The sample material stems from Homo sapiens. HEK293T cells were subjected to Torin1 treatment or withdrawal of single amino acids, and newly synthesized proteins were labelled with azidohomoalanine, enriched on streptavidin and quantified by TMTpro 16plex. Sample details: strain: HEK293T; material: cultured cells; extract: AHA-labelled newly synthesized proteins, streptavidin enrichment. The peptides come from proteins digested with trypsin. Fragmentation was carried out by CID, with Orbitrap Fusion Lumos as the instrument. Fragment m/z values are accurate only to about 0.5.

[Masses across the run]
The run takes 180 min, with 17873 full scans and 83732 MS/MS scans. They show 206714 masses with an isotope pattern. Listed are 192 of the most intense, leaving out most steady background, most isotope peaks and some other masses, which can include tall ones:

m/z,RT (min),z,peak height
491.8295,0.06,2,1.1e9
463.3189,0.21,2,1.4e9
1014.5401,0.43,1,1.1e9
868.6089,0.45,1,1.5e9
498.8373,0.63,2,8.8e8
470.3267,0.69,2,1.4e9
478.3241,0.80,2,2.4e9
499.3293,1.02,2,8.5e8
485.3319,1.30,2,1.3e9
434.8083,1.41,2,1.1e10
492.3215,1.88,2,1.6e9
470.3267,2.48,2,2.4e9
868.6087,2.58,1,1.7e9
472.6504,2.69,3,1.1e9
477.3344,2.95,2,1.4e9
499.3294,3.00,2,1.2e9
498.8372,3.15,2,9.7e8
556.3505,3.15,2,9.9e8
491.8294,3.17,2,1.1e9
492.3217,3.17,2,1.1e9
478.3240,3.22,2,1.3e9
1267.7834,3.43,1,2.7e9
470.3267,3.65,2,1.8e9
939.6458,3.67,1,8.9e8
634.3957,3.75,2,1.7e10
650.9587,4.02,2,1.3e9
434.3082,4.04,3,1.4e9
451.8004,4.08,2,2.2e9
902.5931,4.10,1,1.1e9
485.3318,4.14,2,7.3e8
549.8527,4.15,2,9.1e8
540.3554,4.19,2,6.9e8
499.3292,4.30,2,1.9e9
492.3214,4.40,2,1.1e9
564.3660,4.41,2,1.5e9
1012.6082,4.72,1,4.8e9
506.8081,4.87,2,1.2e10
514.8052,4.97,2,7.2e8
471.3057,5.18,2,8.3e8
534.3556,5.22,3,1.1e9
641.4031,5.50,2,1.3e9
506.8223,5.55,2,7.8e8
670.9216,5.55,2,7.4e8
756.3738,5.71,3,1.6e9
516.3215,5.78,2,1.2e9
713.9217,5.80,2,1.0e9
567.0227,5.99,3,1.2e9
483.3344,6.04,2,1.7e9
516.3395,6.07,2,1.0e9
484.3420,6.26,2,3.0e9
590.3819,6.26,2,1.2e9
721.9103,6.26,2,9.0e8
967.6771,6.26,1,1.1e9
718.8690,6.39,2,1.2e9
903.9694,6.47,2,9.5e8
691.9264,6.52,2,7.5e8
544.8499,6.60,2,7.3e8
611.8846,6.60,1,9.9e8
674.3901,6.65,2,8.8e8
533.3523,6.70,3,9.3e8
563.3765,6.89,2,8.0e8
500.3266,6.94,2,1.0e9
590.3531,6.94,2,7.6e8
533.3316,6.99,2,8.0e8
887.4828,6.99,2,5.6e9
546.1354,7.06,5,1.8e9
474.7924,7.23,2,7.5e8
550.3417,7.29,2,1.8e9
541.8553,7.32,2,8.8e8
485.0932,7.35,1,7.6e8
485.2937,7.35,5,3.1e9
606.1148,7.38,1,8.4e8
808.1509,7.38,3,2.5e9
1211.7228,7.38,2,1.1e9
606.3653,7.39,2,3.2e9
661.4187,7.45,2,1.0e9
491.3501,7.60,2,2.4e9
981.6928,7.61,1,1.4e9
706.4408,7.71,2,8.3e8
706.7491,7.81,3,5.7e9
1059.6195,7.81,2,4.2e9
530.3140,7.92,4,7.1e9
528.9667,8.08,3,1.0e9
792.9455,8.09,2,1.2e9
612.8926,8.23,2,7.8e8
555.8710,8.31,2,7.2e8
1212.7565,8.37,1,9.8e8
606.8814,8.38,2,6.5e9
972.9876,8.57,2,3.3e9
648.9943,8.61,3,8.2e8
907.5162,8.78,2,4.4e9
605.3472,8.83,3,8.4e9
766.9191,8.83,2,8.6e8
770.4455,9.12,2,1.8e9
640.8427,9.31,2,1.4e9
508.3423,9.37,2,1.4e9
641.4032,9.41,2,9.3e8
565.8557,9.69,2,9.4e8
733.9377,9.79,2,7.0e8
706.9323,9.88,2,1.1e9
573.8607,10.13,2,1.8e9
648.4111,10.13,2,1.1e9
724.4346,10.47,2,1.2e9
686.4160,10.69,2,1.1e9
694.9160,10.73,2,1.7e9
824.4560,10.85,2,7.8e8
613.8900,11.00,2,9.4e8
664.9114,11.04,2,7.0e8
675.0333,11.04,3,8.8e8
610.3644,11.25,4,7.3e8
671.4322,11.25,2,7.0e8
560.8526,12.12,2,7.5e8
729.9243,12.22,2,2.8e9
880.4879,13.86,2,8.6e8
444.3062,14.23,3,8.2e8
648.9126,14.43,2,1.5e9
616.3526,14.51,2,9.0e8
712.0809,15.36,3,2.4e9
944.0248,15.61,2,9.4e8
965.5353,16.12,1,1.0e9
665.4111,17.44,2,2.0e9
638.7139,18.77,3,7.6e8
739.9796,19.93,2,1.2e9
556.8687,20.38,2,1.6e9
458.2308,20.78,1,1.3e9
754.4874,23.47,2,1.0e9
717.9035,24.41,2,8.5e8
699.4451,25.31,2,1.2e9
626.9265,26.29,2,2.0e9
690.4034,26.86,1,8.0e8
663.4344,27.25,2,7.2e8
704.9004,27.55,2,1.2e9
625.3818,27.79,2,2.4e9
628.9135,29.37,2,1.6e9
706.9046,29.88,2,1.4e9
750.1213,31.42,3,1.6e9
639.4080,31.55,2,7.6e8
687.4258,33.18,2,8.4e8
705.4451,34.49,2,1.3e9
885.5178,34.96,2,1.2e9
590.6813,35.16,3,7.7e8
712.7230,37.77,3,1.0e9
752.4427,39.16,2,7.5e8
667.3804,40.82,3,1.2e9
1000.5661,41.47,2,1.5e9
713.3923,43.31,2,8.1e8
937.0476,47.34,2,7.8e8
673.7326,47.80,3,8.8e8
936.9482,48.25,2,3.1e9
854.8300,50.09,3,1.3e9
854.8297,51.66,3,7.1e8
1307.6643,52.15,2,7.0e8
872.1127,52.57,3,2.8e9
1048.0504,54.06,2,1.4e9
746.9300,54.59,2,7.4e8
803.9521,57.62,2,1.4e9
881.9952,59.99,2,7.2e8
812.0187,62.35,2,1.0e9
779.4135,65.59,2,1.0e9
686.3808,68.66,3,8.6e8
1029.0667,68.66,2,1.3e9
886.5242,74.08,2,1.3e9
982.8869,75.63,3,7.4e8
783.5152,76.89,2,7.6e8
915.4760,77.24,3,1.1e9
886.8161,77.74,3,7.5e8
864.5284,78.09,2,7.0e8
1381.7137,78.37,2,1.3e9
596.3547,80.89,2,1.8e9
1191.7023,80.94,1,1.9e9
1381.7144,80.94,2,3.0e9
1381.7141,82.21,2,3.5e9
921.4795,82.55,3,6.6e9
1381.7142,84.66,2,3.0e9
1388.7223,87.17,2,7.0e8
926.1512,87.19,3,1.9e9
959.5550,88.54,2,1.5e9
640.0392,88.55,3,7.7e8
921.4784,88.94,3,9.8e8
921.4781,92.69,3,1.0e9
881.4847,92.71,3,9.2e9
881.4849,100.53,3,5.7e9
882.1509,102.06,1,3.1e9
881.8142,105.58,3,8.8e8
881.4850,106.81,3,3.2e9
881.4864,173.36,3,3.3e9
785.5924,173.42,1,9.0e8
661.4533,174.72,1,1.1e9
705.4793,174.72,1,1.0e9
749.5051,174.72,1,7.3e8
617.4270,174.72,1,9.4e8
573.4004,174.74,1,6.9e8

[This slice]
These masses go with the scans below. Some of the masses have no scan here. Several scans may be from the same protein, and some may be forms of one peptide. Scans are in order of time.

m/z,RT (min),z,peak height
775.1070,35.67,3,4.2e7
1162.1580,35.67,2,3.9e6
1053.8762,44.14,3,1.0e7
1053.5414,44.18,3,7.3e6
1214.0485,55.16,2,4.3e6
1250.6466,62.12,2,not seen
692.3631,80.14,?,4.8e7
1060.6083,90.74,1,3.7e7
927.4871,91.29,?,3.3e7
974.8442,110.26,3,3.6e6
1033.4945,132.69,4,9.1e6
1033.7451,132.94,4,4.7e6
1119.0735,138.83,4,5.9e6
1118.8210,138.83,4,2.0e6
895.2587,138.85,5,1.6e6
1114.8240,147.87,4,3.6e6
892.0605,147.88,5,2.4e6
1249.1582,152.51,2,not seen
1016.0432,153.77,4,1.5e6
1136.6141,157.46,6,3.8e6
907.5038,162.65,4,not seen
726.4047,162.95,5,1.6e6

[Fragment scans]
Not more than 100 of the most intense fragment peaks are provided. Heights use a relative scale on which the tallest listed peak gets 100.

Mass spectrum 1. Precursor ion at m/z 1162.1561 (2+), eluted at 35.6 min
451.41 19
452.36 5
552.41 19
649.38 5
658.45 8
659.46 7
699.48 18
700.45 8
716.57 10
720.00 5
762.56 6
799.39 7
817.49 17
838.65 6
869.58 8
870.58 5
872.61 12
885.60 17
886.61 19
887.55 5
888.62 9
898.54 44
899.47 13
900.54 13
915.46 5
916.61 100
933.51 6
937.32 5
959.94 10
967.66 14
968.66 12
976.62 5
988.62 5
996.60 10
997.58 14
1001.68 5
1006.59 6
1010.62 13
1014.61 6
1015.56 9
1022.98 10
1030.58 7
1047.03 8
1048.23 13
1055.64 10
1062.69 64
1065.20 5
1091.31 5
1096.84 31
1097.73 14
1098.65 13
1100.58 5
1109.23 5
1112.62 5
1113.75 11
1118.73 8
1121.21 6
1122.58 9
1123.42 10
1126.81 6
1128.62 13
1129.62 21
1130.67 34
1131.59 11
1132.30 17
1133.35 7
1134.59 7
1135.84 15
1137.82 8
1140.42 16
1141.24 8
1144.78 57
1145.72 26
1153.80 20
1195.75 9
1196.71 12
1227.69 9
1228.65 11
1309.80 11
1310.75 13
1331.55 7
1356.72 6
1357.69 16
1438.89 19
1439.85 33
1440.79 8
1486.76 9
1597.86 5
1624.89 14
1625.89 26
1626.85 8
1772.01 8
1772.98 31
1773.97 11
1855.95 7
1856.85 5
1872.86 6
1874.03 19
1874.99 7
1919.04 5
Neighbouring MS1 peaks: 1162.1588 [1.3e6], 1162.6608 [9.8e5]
Fragment matches:
y(1) +K(tmtpro)	451.41
y(2) +T	552.41
y(3) +F	699.48
y(4) +W	885.60
y(5) +E	1014.61
y(6) +N	1128.62
y(7) +V	1227.69
y(8) +E	1356.72
b(2) +(tmtpro)-TK(tmtpro)	838.65
b(3) +E	967.66
b(4) +E	1096.84
b(5) +V	1195.75
b(6) +N	1309.80
b(7) +E	1438.89
b(7)^2+	720.00
b(8) +W	1624.89
b(9) +F	1772.01
b(9)^2+	886.61
y(5)-H2O	996.60
y(5)-NH3	997.58
b(10)-NH3	1855.95
y(1) iso1	452.36
y(3) iso1	700.45
b(4) iso1	1097.73
b(10)-NH3 iso1	1856.85
Likeliest peptide: (tmtpro)-TK(tmtpro)EEVNEWFTK(tmtpro)
Estimated confidence: almost certain, 99%
Protein: mRNA turnover protein 4 homolog (MRTO4, Q9UKD2)

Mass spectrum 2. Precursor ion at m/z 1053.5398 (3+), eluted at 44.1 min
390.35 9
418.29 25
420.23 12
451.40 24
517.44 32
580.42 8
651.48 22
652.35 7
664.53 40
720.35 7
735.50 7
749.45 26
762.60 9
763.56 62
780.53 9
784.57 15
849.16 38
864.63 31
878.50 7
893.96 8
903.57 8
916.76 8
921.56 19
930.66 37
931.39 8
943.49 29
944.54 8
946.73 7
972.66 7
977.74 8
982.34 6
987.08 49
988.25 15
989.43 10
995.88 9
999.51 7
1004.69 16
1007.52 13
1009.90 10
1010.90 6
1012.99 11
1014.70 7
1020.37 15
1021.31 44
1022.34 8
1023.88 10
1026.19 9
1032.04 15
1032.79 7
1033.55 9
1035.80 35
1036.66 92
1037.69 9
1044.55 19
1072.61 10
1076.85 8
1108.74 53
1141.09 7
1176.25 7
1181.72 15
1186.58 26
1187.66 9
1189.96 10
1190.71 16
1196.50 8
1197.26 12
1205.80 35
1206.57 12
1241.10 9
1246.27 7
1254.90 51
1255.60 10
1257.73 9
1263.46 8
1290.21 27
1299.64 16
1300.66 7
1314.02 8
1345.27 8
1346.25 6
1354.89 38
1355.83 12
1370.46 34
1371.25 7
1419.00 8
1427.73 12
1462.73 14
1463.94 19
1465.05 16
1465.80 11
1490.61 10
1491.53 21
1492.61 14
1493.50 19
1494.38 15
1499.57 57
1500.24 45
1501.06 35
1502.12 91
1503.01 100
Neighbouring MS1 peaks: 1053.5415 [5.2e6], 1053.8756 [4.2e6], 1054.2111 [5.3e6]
Fragment matches:
y(1) +K(tmtpro)	451.40
y(2) +E	580.42
y(3) +A	651.48
y(4) +E	780.53
y(5) +Y	943.49
y(6) +E	1072.61
y(7) +N	1186.58
y(8) +L	1299.64
y(9) +Y	1462.73
y(12)^2+ +K(tmtpro)QE	1076.85
y(13)^2+ +E	1141.09
y(14)^2+ +E	1205.80
y(15)^2+ +D	1263.46
y(16)^2+ +T	1314.02
y(17)^2+ +L	1370.46
b(1) +(tmtpro)-D	420.23
b(4) +LTD	749.45
b(5) +E	878.50
b(6) +E	1007.52
b(7)^2+ +K(tmtpro)	720.35
b(8)^2+ +Q	784.57
b(9)^2+ +E	849.16
b(10)^2+ +Y	930.66
b(11)^2+ +L	987.08
b(13)^2+ +NE	1108.74
b(14)^2+ +Y	1189.96
b(15)^2+ +E	1254.90
b(16)^2+ +A	1290.21
b(17)^2+ +E	1354.89
b(10)-H2O^2+	921.56
y(3) iso1	652.35
y(5) iso1	944.54
y(7) iso1	1187.66
y(8) iso1	1300.66
Likeliest peptide: (tmtpro)-DLTDEEK(tmtpro)QEYLNEYEAEK(tmtpro)
Estimated confidence: almost certain, 99%
Protein: SWI/SNF-related matrix-associated actin-dependent regulator of chromatin subfamily E member 1 (SMARCE1, Q969G3)

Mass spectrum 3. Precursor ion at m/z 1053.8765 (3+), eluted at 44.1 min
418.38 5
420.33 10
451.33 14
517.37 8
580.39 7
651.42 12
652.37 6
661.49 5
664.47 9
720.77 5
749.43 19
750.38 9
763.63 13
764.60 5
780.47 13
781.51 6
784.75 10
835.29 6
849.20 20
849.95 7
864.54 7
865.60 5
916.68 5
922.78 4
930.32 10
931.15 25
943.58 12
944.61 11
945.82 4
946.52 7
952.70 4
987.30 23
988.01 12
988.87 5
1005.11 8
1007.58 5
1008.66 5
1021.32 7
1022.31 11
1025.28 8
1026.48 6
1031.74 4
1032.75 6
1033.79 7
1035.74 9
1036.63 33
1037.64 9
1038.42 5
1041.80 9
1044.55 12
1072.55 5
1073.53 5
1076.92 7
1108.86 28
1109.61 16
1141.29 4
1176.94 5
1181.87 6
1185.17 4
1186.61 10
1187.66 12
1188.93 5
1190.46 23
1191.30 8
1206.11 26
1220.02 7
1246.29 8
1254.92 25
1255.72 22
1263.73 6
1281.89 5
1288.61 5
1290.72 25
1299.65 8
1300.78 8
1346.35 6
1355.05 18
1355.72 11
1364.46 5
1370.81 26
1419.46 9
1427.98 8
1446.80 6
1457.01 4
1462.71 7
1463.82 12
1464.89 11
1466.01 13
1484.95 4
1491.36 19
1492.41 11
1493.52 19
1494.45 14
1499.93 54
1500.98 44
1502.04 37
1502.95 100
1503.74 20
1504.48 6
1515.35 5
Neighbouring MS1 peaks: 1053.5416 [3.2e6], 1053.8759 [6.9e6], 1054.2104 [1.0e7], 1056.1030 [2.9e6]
Compared with scan 2, this peptide measures about 1.01 Da heavier. The peaks in common include scan 2's y(5), y(6), y(7), y(8), y(9), y(14)^2+, y(15)^2+ and y(17)^2+.
Fragment matches:
y(1) +K(tmtpro)	451.33
y(2) +E	580.39
y(3) +A	651.42
y(4) +E	780.47
y(5) +Y	943.58
y(6) +E	1072.55
y(7) +N	1186.61
y(8) +L	1299.65
y(9) +Y	1462.71
y(14)^2+	1206.11
y(15)^2+ +D	1263.73
y(17)^2+ +LT	1370.81
b(1) +(tmtpro)-D	420.33
b(4) +LTD	749.43
b(6) +EE	1007.58
b(10)^2+	931.15
b(11)^2+ +L	988.01
b(12)^2+ +N	1044.55
b(14)^2+ +EY	1190.46
b(16)^2+ +EA	1290.72
b(17)^2+ +E	1355.05
b(12)-H2O^2+	1035.74
y(3) iso1	652.37
b(4) iso1	750.38
y(4) iso1	781.51
y(8) iso1	1300.78
Likeliest peptide: (tmtpro)-DLTDEEK(tmtpro)Q(deam)EYLNEYEAEK(tmtpro)
Estimated confidence: about even, 55%
Next best: (tmtpro)-DLTDEEK(tmtpro)QEYLN(deam)EYEAEK(tmtpro) - less likely, 35%
The doubt is over which residue is modified.
Protein: SWI/SNF-related matrix-associated actin-dependent regulator of chromatin subfamily E member 1 (SMARCE1, Q969G3)

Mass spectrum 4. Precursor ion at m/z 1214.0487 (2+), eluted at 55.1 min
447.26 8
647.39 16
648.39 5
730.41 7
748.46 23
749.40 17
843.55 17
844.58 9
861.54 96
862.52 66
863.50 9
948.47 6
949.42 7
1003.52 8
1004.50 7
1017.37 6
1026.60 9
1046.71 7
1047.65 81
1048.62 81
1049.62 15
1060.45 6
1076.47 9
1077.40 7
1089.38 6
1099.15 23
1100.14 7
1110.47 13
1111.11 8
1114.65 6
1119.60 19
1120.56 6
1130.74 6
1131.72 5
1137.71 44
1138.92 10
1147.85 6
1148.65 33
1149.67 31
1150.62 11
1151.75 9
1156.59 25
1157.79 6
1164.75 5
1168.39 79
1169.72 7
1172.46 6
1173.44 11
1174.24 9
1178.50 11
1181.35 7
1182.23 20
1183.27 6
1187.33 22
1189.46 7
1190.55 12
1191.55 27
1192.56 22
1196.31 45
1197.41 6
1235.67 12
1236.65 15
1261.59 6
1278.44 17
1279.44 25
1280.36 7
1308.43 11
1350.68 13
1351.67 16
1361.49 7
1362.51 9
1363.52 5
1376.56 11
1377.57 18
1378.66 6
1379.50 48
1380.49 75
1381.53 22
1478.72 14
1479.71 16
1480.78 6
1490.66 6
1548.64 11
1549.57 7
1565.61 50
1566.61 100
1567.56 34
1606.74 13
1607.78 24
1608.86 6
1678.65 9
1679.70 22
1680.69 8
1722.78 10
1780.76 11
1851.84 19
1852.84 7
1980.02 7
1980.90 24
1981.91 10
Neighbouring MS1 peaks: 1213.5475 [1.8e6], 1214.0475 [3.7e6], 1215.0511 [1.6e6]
Fragment matches: no assignments
Likeliest peptide: no peptide assigned

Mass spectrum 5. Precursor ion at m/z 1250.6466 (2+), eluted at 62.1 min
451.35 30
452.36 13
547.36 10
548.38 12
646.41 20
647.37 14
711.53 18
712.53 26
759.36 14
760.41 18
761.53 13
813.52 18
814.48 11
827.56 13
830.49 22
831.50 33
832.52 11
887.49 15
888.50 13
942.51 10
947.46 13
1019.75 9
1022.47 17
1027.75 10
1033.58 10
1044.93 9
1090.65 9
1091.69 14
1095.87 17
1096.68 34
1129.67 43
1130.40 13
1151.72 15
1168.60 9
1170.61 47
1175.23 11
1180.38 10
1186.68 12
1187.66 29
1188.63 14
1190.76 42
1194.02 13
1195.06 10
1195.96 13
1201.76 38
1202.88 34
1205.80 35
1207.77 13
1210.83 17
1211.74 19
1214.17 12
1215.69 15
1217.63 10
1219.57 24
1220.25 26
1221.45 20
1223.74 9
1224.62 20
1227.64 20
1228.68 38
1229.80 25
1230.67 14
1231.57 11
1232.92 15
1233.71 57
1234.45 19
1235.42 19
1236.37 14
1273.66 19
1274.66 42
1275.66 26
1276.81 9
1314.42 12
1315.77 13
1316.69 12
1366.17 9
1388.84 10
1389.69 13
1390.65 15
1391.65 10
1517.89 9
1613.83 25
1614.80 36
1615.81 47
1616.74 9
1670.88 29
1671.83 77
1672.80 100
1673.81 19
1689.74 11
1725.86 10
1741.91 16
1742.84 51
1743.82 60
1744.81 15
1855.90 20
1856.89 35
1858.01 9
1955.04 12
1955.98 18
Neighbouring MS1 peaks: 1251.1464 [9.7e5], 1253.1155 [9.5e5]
Fragment matches:
y(1) +K(tmtpro)	451.35
y(5)	813.52
y(6) +E	942.51
y(8) +PF	1186.68
y(9) +S	1273.66
y(10) +D	1388.84
y(12) +PQ	1613.83
y(13) +G	1670.88
y(14) +A	1741.91
y(18)^2+	1095.87
b(4)	547.36
b(5) +V	646.41
b(6) +I	759.36
b(7) +A	830.49
b(8) +G	887.49
b(11) +PQD	1227.64
y(8)-H2O	1168.60
y(5) iso1	814.48
Likeliest peptide: YFHVVIAGPQDSPFEGGTFK(tmtpro)
Estimated confidence: highly likely, 90%
Protein: Ubiquitin-conjugating enzyme E2 N (UBE2N, P61088)

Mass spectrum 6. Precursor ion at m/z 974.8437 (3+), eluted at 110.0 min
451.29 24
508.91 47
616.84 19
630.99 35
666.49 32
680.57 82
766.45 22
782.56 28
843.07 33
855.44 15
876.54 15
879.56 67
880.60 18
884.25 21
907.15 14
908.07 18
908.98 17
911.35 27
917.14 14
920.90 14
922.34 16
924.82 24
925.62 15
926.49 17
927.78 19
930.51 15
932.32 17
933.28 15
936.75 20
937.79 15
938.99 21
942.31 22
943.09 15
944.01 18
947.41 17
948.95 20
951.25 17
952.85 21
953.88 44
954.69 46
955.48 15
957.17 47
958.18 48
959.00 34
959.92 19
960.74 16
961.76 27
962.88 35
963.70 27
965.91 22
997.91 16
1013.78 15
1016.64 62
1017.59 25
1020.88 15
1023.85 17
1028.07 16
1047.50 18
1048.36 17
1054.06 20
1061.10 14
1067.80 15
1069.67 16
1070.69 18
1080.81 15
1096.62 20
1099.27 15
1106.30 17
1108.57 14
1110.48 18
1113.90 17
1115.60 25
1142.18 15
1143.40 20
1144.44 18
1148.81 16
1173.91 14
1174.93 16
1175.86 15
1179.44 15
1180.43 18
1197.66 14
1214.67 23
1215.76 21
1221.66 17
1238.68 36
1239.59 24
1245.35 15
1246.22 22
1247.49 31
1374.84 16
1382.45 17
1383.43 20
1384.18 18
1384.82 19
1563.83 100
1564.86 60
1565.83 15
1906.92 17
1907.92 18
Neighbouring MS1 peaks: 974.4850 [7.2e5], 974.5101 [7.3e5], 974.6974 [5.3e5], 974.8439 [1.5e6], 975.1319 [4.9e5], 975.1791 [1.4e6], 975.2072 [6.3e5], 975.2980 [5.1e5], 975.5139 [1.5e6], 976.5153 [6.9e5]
Fragment matches:
y(9)	1110.48
y(10) +Q	1238.68
y(13) +PLD	1563.83
y(13)^2+	782.56
y(16)^2+ +PFV	953.88
y(21)^2+	1245.35
b(4)	766.45
b(5) +I	879.56
b(6) +H	1016.64
b(6)^2+	508.91
b(8)^2+ +PF	630.99
b(9)^2+ +V	680.57
b(12)^2+ +PLD	843.07
b(13)^2+ +Q	907.15
b(21)^2+	1374.84
y(10)-NH3	1221.66
b(7)-NH3	1096.62
b(5) iso1	880.60
b(6) iso1	1017.59
y(10) iso1	1239.59
y(13) iso1	1564.86
Likeliest peptide: (tmtpro)-EFANIHPFVPLDQAQGYQQLFR
Estimated confidence: almost certain, 99%
Protein: Glycine dehydrogenase (decarboxylating), mitochondrial (GLDC, P23378)

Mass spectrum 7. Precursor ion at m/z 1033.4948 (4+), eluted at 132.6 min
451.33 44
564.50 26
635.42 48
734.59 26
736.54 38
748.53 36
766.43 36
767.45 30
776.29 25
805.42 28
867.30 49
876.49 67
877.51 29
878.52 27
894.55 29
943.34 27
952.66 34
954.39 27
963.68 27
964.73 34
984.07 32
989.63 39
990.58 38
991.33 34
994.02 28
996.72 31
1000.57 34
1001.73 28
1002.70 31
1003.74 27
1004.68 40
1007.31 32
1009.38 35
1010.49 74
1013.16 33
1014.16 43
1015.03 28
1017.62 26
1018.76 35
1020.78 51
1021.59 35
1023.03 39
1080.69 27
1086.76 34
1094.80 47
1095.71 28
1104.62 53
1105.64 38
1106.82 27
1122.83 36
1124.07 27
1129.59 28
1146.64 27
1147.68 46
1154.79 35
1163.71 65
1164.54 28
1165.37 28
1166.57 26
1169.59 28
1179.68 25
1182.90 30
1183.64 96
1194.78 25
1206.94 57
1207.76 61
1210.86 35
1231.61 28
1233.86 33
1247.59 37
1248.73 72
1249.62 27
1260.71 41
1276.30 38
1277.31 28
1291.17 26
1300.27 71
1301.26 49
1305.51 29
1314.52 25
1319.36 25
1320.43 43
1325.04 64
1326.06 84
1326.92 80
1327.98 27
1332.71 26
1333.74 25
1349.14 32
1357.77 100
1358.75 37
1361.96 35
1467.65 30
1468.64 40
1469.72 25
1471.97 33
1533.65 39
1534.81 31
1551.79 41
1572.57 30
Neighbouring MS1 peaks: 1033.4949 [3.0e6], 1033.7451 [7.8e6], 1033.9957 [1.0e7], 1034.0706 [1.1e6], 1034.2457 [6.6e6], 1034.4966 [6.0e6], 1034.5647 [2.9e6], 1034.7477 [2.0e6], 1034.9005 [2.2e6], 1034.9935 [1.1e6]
Fragment matches:
y(6)	766.43
y(7) +Q	894.55
y(9) +DH	1146.64
y(10) +T	1247.59
y(12) +GY	1467.65
y(12)^2+	734.59
y(18)^2+	1094.80
y(20)^2+ +SH	1206.94
b(4)	635.42
b(5) +I	748.53
b(6) +G	805.42
b(7) +A	876.49
b(8) +I	989.63
b(9) +D	1104.62
b(11) +SN	1305.51
b(13) +LD	1533.65
b(20)^2+	1210.86
b(21)^2+ +M	1276.30
b(22)^2+ +L	1332.71
y(9)-NH3	1129.59
b(7) iso1	877.51
b(9) iso1	1105.64
b(13) iso1	1534.81
Likeliest peptide: (tmtpro)-EGSGIGAIDSNLDWSHNFTNMLGYTDHQFTELTR
Estimated confidence: almost certain, 98%
Protein: Citrate synthase, mitochondrial (CS, O75390)

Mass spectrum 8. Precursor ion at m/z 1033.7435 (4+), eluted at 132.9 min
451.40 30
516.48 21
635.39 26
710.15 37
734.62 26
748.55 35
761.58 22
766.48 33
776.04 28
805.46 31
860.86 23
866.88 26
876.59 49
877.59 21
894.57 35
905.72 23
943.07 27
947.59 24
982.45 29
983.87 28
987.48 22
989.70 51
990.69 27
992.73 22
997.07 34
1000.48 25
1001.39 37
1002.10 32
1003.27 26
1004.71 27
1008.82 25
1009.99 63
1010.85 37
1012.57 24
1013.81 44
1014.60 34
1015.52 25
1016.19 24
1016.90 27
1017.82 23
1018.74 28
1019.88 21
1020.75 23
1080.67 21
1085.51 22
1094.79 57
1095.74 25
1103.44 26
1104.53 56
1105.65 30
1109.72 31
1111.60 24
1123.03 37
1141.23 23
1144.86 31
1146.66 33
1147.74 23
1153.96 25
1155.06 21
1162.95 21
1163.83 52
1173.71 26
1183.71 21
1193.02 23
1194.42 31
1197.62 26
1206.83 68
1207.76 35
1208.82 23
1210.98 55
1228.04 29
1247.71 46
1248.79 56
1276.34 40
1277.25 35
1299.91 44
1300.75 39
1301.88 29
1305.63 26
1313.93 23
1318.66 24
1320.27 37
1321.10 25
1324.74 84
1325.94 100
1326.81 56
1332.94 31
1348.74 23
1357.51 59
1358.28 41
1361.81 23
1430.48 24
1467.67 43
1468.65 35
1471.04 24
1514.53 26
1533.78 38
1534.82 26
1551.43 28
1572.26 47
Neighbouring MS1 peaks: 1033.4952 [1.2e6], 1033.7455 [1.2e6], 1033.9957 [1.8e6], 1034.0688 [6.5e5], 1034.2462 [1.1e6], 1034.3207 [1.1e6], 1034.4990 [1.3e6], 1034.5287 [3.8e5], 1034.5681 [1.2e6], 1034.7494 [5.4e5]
Against scan 7, this peptide measures about 0.99 Da heavier. Recurring here: that scan's b(13), b(20)^2+, y(6), y(7), y(9), y(10), y(12) and y(12)^2+.
Fragment matches:
y(6)	766.48
y(7) +Q	894.57
y(8)^2+ +H	516.48
y(9) +D	1146.66
y(10) +T	1247.71
y(12) +GY	1467.67
y(12)^2+	734.62
y(19)^2+	1163.83
y(22)^2+ +DWS	1357.51
y(22)^3+	905.72
y(26)^2+	1572.26
b(4)	635.39
b(5) +I	748.55
b(6) +G	805.46
b(7) +A	876.59
b(8) +I	989.70
b(9) +D	1104.53
b(11) +SN	1305.63
b(13) +LD	1533.78
b(18)^2+	1103.44
b(19)^2+ +T	1153.96
b(20)^2+ +N	1210.98
b(23)^2+ +MLG	1361.81
b(26)^2+ +YTD	1551.43
b(31)^3+	1248.79
b(33)^3+ +LT	1320.27
b(10)-H2O	1173.71
b(7) iso1	877.59
b(8) iso1	990.69
b(9) iso1	1105.65
y(9) iso1	1147.74
y(12) iso1	1468.65
b(13) iso1	1534.82
Likeliest peptide: (tmtpro)-EGSGIGAIDSNLDWSHN(deam)FTNMLGYTDHQFTELTR
Estimated confidence: more likely than not, 70%
Next best: (tmtpro)-EGSGIGAIDSNLDWSHNFTN(deam)MLGYTDHQFTELTR - less likely, 10%; (tmtpro)-EGSGIGAIDSN(deam)LDWSHNFTNMLGYTDHQFTELTR - less likely, 5%
The doubt is over which residue is modified.
Protein: Citrate synthase, mitochondrial (CS, O75390)

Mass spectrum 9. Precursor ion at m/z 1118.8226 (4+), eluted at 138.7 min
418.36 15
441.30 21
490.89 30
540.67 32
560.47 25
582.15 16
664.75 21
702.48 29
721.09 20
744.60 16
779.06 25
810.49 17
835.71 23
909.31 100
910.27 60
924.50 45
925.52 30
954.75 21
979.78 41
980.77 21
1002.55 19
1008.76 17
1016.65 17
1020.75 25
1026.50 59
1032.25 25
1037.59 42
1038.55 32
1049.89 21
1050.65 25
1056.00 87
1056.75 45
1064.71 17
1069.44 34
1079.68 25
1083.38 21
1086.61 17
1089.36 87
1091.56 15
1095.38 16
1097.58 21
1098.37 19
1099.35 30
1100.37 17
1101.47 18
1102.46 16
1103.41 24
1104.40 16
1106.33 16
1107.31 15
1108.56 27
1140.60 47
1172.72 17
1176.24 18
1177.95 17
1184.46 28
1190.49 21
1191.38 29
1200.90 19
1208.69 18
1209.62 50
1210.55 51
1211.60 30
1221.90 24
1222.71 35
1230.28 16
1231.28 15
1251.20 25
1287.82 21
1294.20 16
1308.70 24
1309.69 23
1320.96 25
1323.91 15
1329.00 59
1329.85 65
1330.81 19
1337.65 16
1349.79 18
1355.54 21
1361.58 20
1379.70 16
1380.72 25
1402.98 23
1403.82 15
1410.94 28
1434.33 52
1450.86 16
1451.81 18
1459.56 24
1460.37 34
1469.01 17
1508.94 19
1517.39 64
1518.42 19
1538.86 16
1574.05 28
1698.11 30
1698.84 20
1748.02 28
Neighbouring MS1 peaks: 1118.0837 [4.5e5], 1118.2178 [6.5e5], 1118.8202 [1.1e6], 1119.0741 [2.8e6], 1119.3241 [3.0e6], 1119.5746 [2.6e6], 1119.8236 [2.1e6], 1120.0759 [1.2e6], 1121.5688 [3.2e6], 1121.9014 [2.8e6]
Fragment matches:
y(7)	810.49
y(8) +N	924.50
y(9) +L	1037.59
y(10) +A	1108.56
y(11) +T	1209.62
y(12) +V	1308.70
y(13) +A	1379.70
y(14) +A	1450.86
y(22)^2+	1172.72
y(25)^2+ +PTN	1329.00
b(3) +(tmtpro)-AAL	560.47
b(5) +PS	744.60
b(6)^2+ +H	441.30
b(7)^2+ +V	490.89
b(8) +V	1079.68
b(8)^2+	540.67
b(11)^2+ +TM(ox)L	721.09
b(13)^2+ +DN	835.71
b(14)^2+ +F	909.31
b(19)^2+	1190.49
b(27)^3+	1056.00
y(10)-NH3	1091.56
y(27)^2+ or b(24)-H2O^2+	1459.56
y(8) iso1	925.52
y(9) iso1	1038.55
y(12) iso1	1309.69
Likeliest peptide: (tmtpro)-AALPSHVVTM(ox)LDNFPTNLHPMSQLSAAVTALNSESNFAR
Estimated confidence: highly likely, 95%
Protein: Citrate synthase, mitochondrial (CS, O75390)

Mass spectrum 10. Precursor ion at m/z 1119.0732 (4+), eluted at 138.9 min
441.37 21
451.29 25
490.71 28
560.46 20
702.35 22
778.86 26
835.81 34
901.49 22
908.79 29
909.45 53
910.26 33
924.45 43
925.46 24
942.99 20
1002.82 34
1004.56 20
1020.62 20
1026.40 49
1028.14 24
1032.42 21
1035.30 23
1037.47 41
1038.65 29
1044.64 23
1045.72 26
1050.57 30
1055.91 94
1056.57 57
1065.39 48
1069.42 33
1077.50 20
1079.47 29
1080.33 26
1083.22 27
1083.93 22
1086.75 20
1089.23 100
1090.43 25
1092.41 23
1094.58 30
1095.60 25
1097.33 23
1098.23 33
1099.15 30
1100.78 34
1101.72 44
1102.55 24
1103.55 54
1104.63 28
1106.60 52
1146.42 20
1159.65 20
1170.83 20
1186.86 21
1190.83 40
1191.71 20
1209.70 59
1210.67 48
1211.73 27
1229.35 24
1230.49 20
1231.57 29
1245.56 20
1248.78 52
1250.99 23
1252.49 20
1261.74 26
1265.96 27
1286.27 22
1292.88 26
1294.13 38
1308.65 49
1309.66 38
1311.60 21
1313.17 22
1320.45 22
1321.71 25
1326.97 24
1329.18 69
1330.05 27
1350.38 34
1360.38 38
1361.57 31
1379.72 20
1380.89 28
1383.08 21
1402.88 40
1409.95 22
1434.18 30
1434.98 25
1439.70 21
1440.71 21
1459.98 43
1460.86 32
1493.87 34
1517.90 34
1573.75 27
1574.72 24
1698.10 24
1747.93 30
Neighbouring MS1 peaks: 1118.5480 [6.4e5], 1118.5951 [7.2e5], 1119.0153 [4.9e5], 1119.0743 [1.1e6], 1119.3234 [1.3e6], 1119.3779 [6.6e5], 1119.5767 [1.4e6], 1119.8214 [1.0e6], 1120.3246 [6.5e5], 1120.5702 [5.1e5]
Fragment matches:
y(8)	924.45
y(9) +L	1037.47
y(11) +TA	1209.70
y(12) +V	1308.65
y(13) +A	1379.72
y(27)^2+	1459.98
y(29)^2+ +LD	1573.75
y(31)^2+ +TM(ox)	1698.10
b(3) +(tmtpro)-AAL	560.46
b(6)^2+ +PSH	441.37
b(7)^2+ +V	490.71
b(8) +V	1079.47
b(11) +TM(ox)L	1440.71
b(14)^2+ +DN(deam)F	909.45
b(19)^2+	1190.83
b(26)^3+	1032.42
b(27)^3+ +A	1055.91
b(28)^3+ +V	1089.23
b(30)^3+ +TA	1146.42
b(34)^3+	1294.13
y(8) iso1	925.46
y(9) iso1	1038.65
y(11) iso1	1210.67
y(12) iso1	1309.66
Likeliest peptide: (tmtpro)-AALPSHVVTM(ox)LDN(deam)FPTNLHPMSQLSAAVTALNSESNFAR
Estimated confidence: about even, 40%
Next best: (tmtpro)-AALPSHVVTM(ox)LDNFPTN(deam)LHPMSQLSAAVTALNSESNFAR - less likely, 30%; (tmtpro)-AALPSHVVTM(ox)LDNFPTNLHPMSQLSAAVTALNSESNFAR at M+1 - less likely, 10%
Protein: Citrate synthase, mitochondrial (CS, O75390)

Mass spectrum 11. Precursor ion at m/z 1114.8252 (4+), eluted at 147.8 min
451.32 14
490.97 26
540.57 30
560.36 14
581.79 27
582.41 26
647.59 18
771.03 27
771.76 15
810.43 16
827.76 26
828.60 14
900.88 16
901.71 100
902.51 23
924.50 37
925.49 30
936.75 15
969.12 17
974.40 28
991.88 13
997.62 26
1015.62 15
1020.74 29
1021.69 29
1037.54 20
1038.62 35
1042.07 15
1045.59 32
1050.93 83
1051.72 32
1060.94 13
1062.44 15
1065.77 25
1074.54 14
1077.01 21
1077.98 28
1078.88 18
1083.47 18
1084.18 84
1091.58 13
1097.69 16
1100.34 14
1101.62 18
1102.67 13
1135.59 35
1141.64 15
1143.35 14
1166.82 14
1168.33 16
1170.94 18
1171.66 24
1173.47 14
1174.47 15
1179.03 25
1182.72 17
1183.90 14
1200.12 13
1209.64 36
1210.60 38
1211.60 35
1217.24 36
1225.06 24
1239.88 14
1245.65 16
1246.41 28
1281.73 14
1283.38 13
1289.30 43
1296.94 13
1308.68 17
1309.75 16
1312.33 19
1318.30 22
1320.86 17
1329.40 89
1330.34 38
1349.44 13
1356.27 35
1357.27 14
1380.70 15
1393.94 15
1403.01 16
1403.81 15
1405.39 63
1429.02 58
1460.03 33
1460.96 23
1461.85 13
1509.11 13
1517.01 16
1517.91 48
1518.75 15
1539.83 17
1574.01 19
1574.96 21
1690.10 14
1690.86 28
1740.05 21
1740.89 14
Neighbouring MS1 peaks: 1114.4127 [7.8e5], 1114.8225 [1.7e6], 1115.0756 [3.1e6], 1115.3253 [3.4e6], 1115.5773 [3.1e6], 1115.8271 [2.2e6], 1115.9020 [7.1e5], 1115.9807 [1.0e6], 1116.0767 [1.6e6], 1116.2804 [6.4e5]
Against scan 9, this peptide measures about 15.99 Da lighter. Recurring here: scan 9's b(3), b(7)^2+, b(8)^2+, y(7), y(8), y(9), y(11) and y(12).
Fragment matches:
y(7)	810.43
y(8) +N	924.50
y(9) +L	1037.54
y(11) +TA	1209.64
y(12) +V	1308.68
y(28)^2+	1517.01
b(3) +(tmtpro)-AAL	560.36
b(7)^2+	490.97
b(8)^2+ +V	540.57
b(12)	1539.83
b(24)^2+	1460.03
b(27)^2+ +SAA	1574.96
y(12) iso1	1309.75
Likeliest peptide: (tmtpro)-AALPSHVVTMLDNFPTNLHPMSQLSAAVTALNSESNFAR
Estimated confidence: highly likely, 90%
Protein: Citrate synthase, mitochondrial (CS, O75390)

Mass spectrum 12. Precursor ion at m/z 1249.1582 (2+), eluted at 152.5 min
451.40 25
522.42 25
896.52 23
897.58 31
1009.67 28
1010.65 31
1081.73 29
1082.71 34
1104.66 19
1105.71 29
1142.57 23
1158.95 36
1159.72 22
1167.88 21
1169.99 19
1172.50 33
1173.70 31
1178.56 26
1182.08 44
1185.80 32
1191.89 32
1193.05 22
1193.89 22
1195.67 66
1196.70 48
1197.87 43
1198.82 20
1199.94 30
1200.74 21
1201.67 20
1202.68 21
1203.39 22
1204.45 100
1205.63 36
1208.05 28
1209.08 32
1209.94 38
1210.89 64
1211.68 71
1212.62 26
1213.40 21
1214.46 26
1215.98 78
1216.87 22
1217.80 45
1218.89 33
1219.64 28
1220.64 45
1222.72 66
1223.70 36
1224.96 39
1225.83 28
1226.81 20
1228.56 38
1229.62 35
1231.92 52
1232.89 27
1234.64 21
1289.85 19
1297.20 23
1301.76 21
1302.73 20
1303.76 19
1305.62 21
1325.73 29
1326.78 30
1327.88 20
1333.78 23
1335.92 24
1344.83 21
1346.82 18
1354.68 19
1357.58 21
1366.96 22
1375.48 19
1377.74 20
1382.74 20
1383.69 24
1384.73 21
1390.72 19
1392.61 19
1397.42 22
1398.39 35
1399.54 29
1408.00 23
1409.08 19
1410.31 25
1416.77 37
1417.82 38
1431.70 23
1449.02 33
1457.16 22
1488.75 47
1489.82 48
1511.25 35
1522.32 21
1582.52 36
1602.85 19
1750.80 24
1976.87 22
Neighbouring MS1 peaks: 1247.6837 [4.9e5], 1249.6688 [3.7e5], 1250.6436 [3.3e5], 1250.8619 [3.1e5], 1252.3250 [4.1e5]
Fragment matches:
y(1) +K(tmtpro)	451.40
y(2) +A	522.42
y(7)	1081.73
y(8) +D	1196.70
y(9) +E	1325.73
y(10) +Y	1488.75
b(4)	896.52
b(5) +I	1009.67
b(6) +Y	1172.50
b(7) +E	1301.76
b(8) +D	1416.77
y(8) iso1	1197.87
b(7) iso1	1302.73
y(9) iso1	1326.78
b(8) iso1	1417.82
y(10) iso1	1489.82
Likeliest peptide: (tmtpro)-YWELIYEDSMDLIAK(tmtpro)
Estimated confidence: highly likely, 90%
Protein: Citrate synthase, mitochondrial (CS, O75390)

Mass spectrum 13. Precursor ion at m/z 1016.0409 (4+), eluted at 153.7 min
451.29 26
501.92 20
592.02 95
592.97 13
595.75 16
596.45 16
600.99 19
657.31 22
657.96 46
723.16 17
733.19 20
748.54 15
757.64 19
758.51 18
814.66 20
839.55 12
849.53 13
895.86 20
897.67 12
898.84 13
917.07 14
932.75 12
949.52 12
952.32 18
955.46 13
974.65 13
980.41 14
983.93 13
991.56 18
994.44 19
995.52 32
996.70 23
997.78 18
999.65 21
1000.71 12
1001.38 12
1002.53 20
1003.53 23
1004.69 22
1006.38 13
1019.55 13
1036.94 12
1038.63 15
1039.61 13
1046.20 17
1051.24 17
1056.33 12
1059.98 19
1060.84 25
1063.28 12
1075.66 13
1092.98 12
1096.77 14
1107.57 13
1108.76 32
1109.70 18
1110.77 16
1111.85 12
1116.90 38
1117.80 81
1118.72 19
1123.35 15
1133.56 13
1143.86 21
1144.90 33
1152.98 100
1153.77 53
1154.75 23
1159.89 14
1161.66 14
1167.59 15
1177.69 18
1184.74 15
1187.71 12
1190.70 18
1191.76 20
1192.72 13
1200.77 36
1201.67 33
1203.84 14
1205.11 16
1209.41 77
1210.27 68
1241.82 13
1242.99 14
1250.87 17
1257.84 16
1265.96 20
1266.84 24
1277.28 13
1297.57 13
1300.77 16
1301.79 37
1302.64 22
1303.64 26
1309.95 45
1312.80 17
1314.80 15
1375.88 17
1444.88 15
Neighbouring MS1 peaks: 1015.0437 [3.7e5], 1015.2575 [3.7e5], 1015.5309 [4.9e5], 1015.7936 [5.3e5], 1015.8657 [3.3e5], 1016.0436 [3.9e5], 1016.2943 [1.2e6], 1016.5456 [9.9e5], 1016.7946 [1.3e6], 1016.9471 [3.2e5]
Fragment matches:
y(1) +K(tmtpro)	451.29
y(5)	897.67
y(7) +HR	1190.70
y(15)^2+	1002.53
y(16)^2+ +D	1059.98
y(17)^2+ +N	1116.90
y(18)^2+ +A	1152.98
y(19)^2+ +L	1209.41
y(20)^2+ +L	1265.96
b(4)	748.54
b(5) +T	849.53
b(8) +STY	1200.77
b(10) +LM	1444.88
b(7)-H2O	1019.55
b(8) iso1	1201.67
Likeliest peptide: (tmtpro)-LDTNTSTYLMSLLANDTLNIVASDHRPFTTK(tmtpro)
Estimated confidence: almost certain, 99%
Protein: Dihydropyrimidinase-related protein 5 (DPYSL5, Q9BPU6)

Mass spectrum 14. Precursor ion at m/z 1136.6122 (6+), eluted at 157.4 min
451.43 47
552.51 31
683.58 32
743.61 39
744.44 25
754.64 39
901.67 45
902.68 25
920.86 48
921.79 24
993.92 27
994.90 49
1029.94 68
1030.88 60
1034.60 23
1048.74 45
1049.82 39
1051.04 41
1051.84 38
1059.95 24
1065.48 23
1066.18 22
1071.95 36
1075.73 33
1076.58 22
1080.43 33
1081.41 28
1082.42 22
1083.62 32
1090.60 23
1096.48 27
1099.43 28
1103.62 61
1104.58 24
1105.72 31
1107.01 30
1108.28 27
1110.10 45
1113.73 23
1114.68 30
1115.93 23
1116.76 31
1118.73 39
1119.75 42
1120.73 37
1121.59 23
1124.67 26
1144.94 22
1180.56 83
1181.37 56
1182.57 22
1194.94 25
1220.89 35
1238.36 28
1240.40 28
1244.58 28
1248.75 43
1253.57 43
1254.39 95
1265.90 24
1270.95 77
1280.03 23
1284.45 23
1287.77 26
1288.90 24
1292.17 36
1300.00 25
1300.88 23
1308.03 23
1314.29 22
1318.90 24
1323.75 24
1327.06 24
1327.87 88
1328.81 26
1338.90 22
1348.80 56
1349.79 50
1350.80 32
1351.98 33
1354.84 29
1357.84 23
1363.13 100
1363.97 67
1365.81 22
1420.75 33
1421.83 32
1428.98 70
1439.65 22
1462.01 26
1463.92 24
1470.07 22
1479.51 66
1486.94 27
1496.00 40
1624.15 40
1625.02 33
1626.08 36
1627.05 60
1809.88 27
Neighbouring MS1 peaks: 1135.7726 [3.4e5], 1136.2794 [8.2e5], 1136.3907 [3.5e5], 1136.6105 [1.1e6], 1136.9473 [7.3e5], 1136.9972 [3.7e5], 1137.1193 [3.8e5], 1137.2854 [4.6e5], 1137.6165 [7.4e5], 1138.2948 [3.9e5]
Fragment matches: no assignments
Likeliest peptide: none found

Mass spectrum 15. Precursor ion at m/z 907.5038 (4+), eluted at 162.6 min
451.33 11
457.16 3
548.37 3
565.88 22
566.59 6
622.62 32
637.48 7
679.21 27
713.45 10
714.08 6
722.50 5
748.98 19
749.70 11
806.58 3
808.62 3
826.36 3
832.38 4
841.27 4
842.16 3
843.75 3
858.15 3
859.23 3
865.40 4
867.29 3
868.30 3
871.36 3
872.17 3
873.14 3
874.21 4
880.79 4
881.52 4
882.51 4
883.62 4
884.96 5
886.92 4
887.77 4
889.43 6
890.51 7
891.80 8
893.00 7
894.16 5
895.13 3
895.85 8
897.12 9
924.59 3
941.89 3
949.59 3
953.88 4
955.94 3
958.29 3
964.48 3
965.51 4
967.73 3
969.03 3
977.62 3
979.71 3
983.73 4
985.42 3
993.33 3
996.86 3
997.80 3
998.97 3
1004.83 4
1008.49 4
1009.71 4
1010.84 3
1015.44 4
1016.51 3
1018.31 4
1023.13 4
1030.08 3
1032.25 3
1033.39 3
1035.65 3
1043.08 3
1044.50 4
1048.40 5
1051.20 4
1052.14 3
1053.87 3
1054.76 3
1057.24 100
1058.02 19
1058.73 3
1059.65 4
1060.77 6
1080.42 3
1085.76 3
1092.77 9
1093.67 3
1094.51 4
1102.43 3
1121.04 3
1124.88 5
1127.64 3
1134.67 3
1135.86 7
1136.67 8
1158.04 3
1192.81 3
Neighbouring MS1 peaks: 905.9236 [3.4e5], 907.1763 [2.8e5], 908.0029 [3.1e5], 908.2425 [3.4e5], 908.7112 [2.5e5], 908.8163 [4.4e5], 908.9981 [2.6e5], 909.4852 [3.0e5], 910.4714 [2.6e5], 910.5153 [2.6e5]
Fragment matches:
y(1) +K(tmtpro)	451.33
y(2) +W	637.48
y(5) +AEQ	965.51
y(16)^2+	1057.24
y(17)^2+ +A	1092.77
b(7)	1059.65
b(8)^2+ +A	565.88
b(9)^2+ +L	622.62
b(10)^2+ +L	679.21
b(4)-H2O	713.45
Likeliest peptide: (tmtpro)-TVLLSIQALLSAPNPDDPLANDVAEQWK(tmtpro)
Estimated confidence: highly likely, 90%
Protein: Ubiquitin-conjugating enzyme E2 N (UBE2N, P61088)

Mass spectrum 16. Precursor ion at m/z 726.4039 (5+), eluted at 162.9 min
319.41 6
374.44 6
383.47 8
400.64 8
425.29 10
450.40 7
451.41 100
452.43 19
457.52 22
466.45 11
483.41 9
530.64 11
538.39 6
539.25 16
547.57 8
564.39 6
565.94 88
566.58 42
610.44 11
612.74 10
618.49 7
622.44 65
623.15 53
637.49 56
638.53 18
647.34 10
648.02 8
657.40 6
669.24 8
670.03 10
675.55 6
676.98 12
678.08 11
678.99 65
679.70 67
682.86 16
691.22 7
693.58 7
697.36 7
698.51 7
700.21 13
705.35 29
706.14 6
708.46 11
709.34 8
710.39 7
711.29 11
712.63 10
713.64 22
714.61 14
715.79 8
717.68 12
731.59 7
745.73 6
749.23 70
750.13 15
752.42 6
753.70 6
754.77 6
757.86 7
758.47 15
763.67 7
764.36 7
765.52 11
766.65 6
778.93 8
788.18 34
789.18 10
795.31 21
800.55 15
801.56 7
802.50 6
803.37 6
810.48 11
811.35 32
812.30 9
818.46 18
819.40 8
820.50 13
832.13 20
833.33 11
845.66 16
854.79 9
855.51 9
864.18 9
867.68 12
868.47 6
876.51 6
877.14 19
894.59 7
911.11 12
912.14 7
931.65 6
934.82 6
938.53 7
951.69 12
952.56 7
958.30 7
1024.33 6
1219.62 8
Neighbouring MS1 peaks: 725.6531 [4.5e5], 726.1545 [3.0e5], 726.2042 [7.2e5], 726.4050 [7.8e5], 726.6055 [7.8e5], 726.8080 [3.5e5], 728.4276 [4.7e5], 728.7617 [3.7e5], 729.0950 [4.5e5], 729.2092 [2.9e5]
Fragment matches:
y(1) +K(tmtpro)	451.41
y(2) +W	637.49
y(3) +Q	765.52
y(3)^2+	383.47
y(4) +E	894.59
y(5)^2+ +A	483.41
y(11)^2+	788.18
y(12)^2+ +D	845.66
y(14)^2+ +PD	951.69
b(3) +(tmtpro)-TVL	618.49
b(4) +L	731.59
b(5) +S	818.46
b(6) +I	931.65
b(8)^2+ +QA	565.94
b(9)^2+ +L	622.44
b(10)^2+ +L	678.99
y(4)-H2O	876.51
b(5)-H2O	800.55
b(14)-H2O^2+	854.79
y(1) iso1	452.43
y(2) iso1	638.53
y(3) iso1	766.65
b(5)-H2O iso1	801.56
b(5) iso1	819.40
Likeliest peptide: (tmtpro)-TVLLSIQALLSAPNPDDPLANDVAEQWK(tmtpro) at M+1
Estimated confidence: highly likely, 85%
Next best: (tmtpro)-TVLLSIQALLSAPN(deam)PDDPLANDVAEQWK(tmtpro) - less likely, 10%
A deamidated peptide is hard to tell from a heavier isotope of the unmodified one.
Protein: Ubiquitin-conjugating enzyme E2 N (UBE2N, P61088)

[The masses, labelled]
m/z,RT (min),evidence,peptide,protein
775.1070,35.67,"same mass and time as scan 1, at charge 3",(tmtpro)-TK(tmtpro)EEVNEWFTK(tmtpro),MRTO4
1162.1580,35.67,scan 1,(tmtpro)-TK(tmtpro)EEVNEWFTK(tmtpro),MRTO4
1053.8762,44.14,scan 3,(tmtpro)-DLTDEEK(tmtpro)Q(deam)EYLNEYEAEK(tmtpro) (site uncertain),SMARCE1
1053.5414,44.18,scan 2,(tmtpro)-DLTDEEK(tmtpro)QEYLNEYEAEK(tmtpro),SMARCE1
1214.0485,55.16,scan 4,not assigned,-
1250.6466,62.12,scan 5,YFHVVIAGPQDSPFEGGTFK(tmtpro),UBE2N
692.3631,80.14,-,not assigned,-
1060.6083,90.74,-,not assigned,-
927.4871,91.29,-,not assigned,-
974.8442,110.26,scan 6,(tmtpro)-EFANIHPFVPLDQAQGYQQLFR,GLDC
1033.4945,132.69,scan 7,(tmtpro)-EGSGIGAIDSNLDWSHNFTNMLGYTDHQFTELTR,CS
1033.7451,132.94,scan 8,(tmtpro)-EGSGIGAIDSNLDWSHN(deam)FTNMLGYTDHQFTELTR (site uncertain),CS
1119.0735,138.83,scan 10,(tmtpro)-AALPSHVVTM(ox)LDN(deam)FPTNLHPMSQLSAAVTALNSESNFAR (modification uncertain),CS
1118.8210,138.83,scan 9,(tmtpro)-AALPSHVVTM(ox)LDNFPTNLHPMSQLSAAVTALNSESNFAR,CS
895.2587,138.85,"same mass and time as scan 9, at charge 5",(tmtpro)-AALPSHVVTM(ox)LDNFPTNLHPMSQLSAAVTALNSESNFAR,CS
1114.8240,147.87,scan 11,(tmtpro)-AALPSHVVTMLDNFPTNLHPMSQLSAAVTALNSESNFAR,CS
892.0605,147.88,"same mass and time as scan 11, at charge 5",(tmtpro)-AALPSHVVTMLDNFPTNLHPMSQLSAAVTALNSESNFAR,CS
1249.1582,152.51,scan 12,(tmtpro)-YWELIYEDSMDLIAK(tmtpro),CS
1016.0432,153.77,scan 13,(tmtpro)-LDTNTSTYLMSLLANDTLNIVASDHRPFTTK(tmtpro),DPYSL5
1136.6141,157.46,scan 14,not assigned,-
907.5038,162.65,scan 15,(tmtpro)-TVLLSIQALLSAPNPDDPLANDVAEQWK(tmtpro),UBE2N
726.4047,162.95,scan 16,(tmtpro)-TVLLSIQALLSAPNPDDPLANDVAEQWK(tmtpro) at M+1,UBE2N

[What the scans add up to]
- Scans 5, 15 and 16: 2 peptides of Ubiquitin-conjugating enzyme E2 N (UBE2N, P61088). These scans cover residues 34-53 and 103-130 of its 152 residues.
- Scans 7, 8, 9, 10, 11 and 12: 3 peptides of Citrate synthase, mitochondrial (CS, O75390). These scans cover residues 145-183, 194-208 and 223-256 of its 466 residues.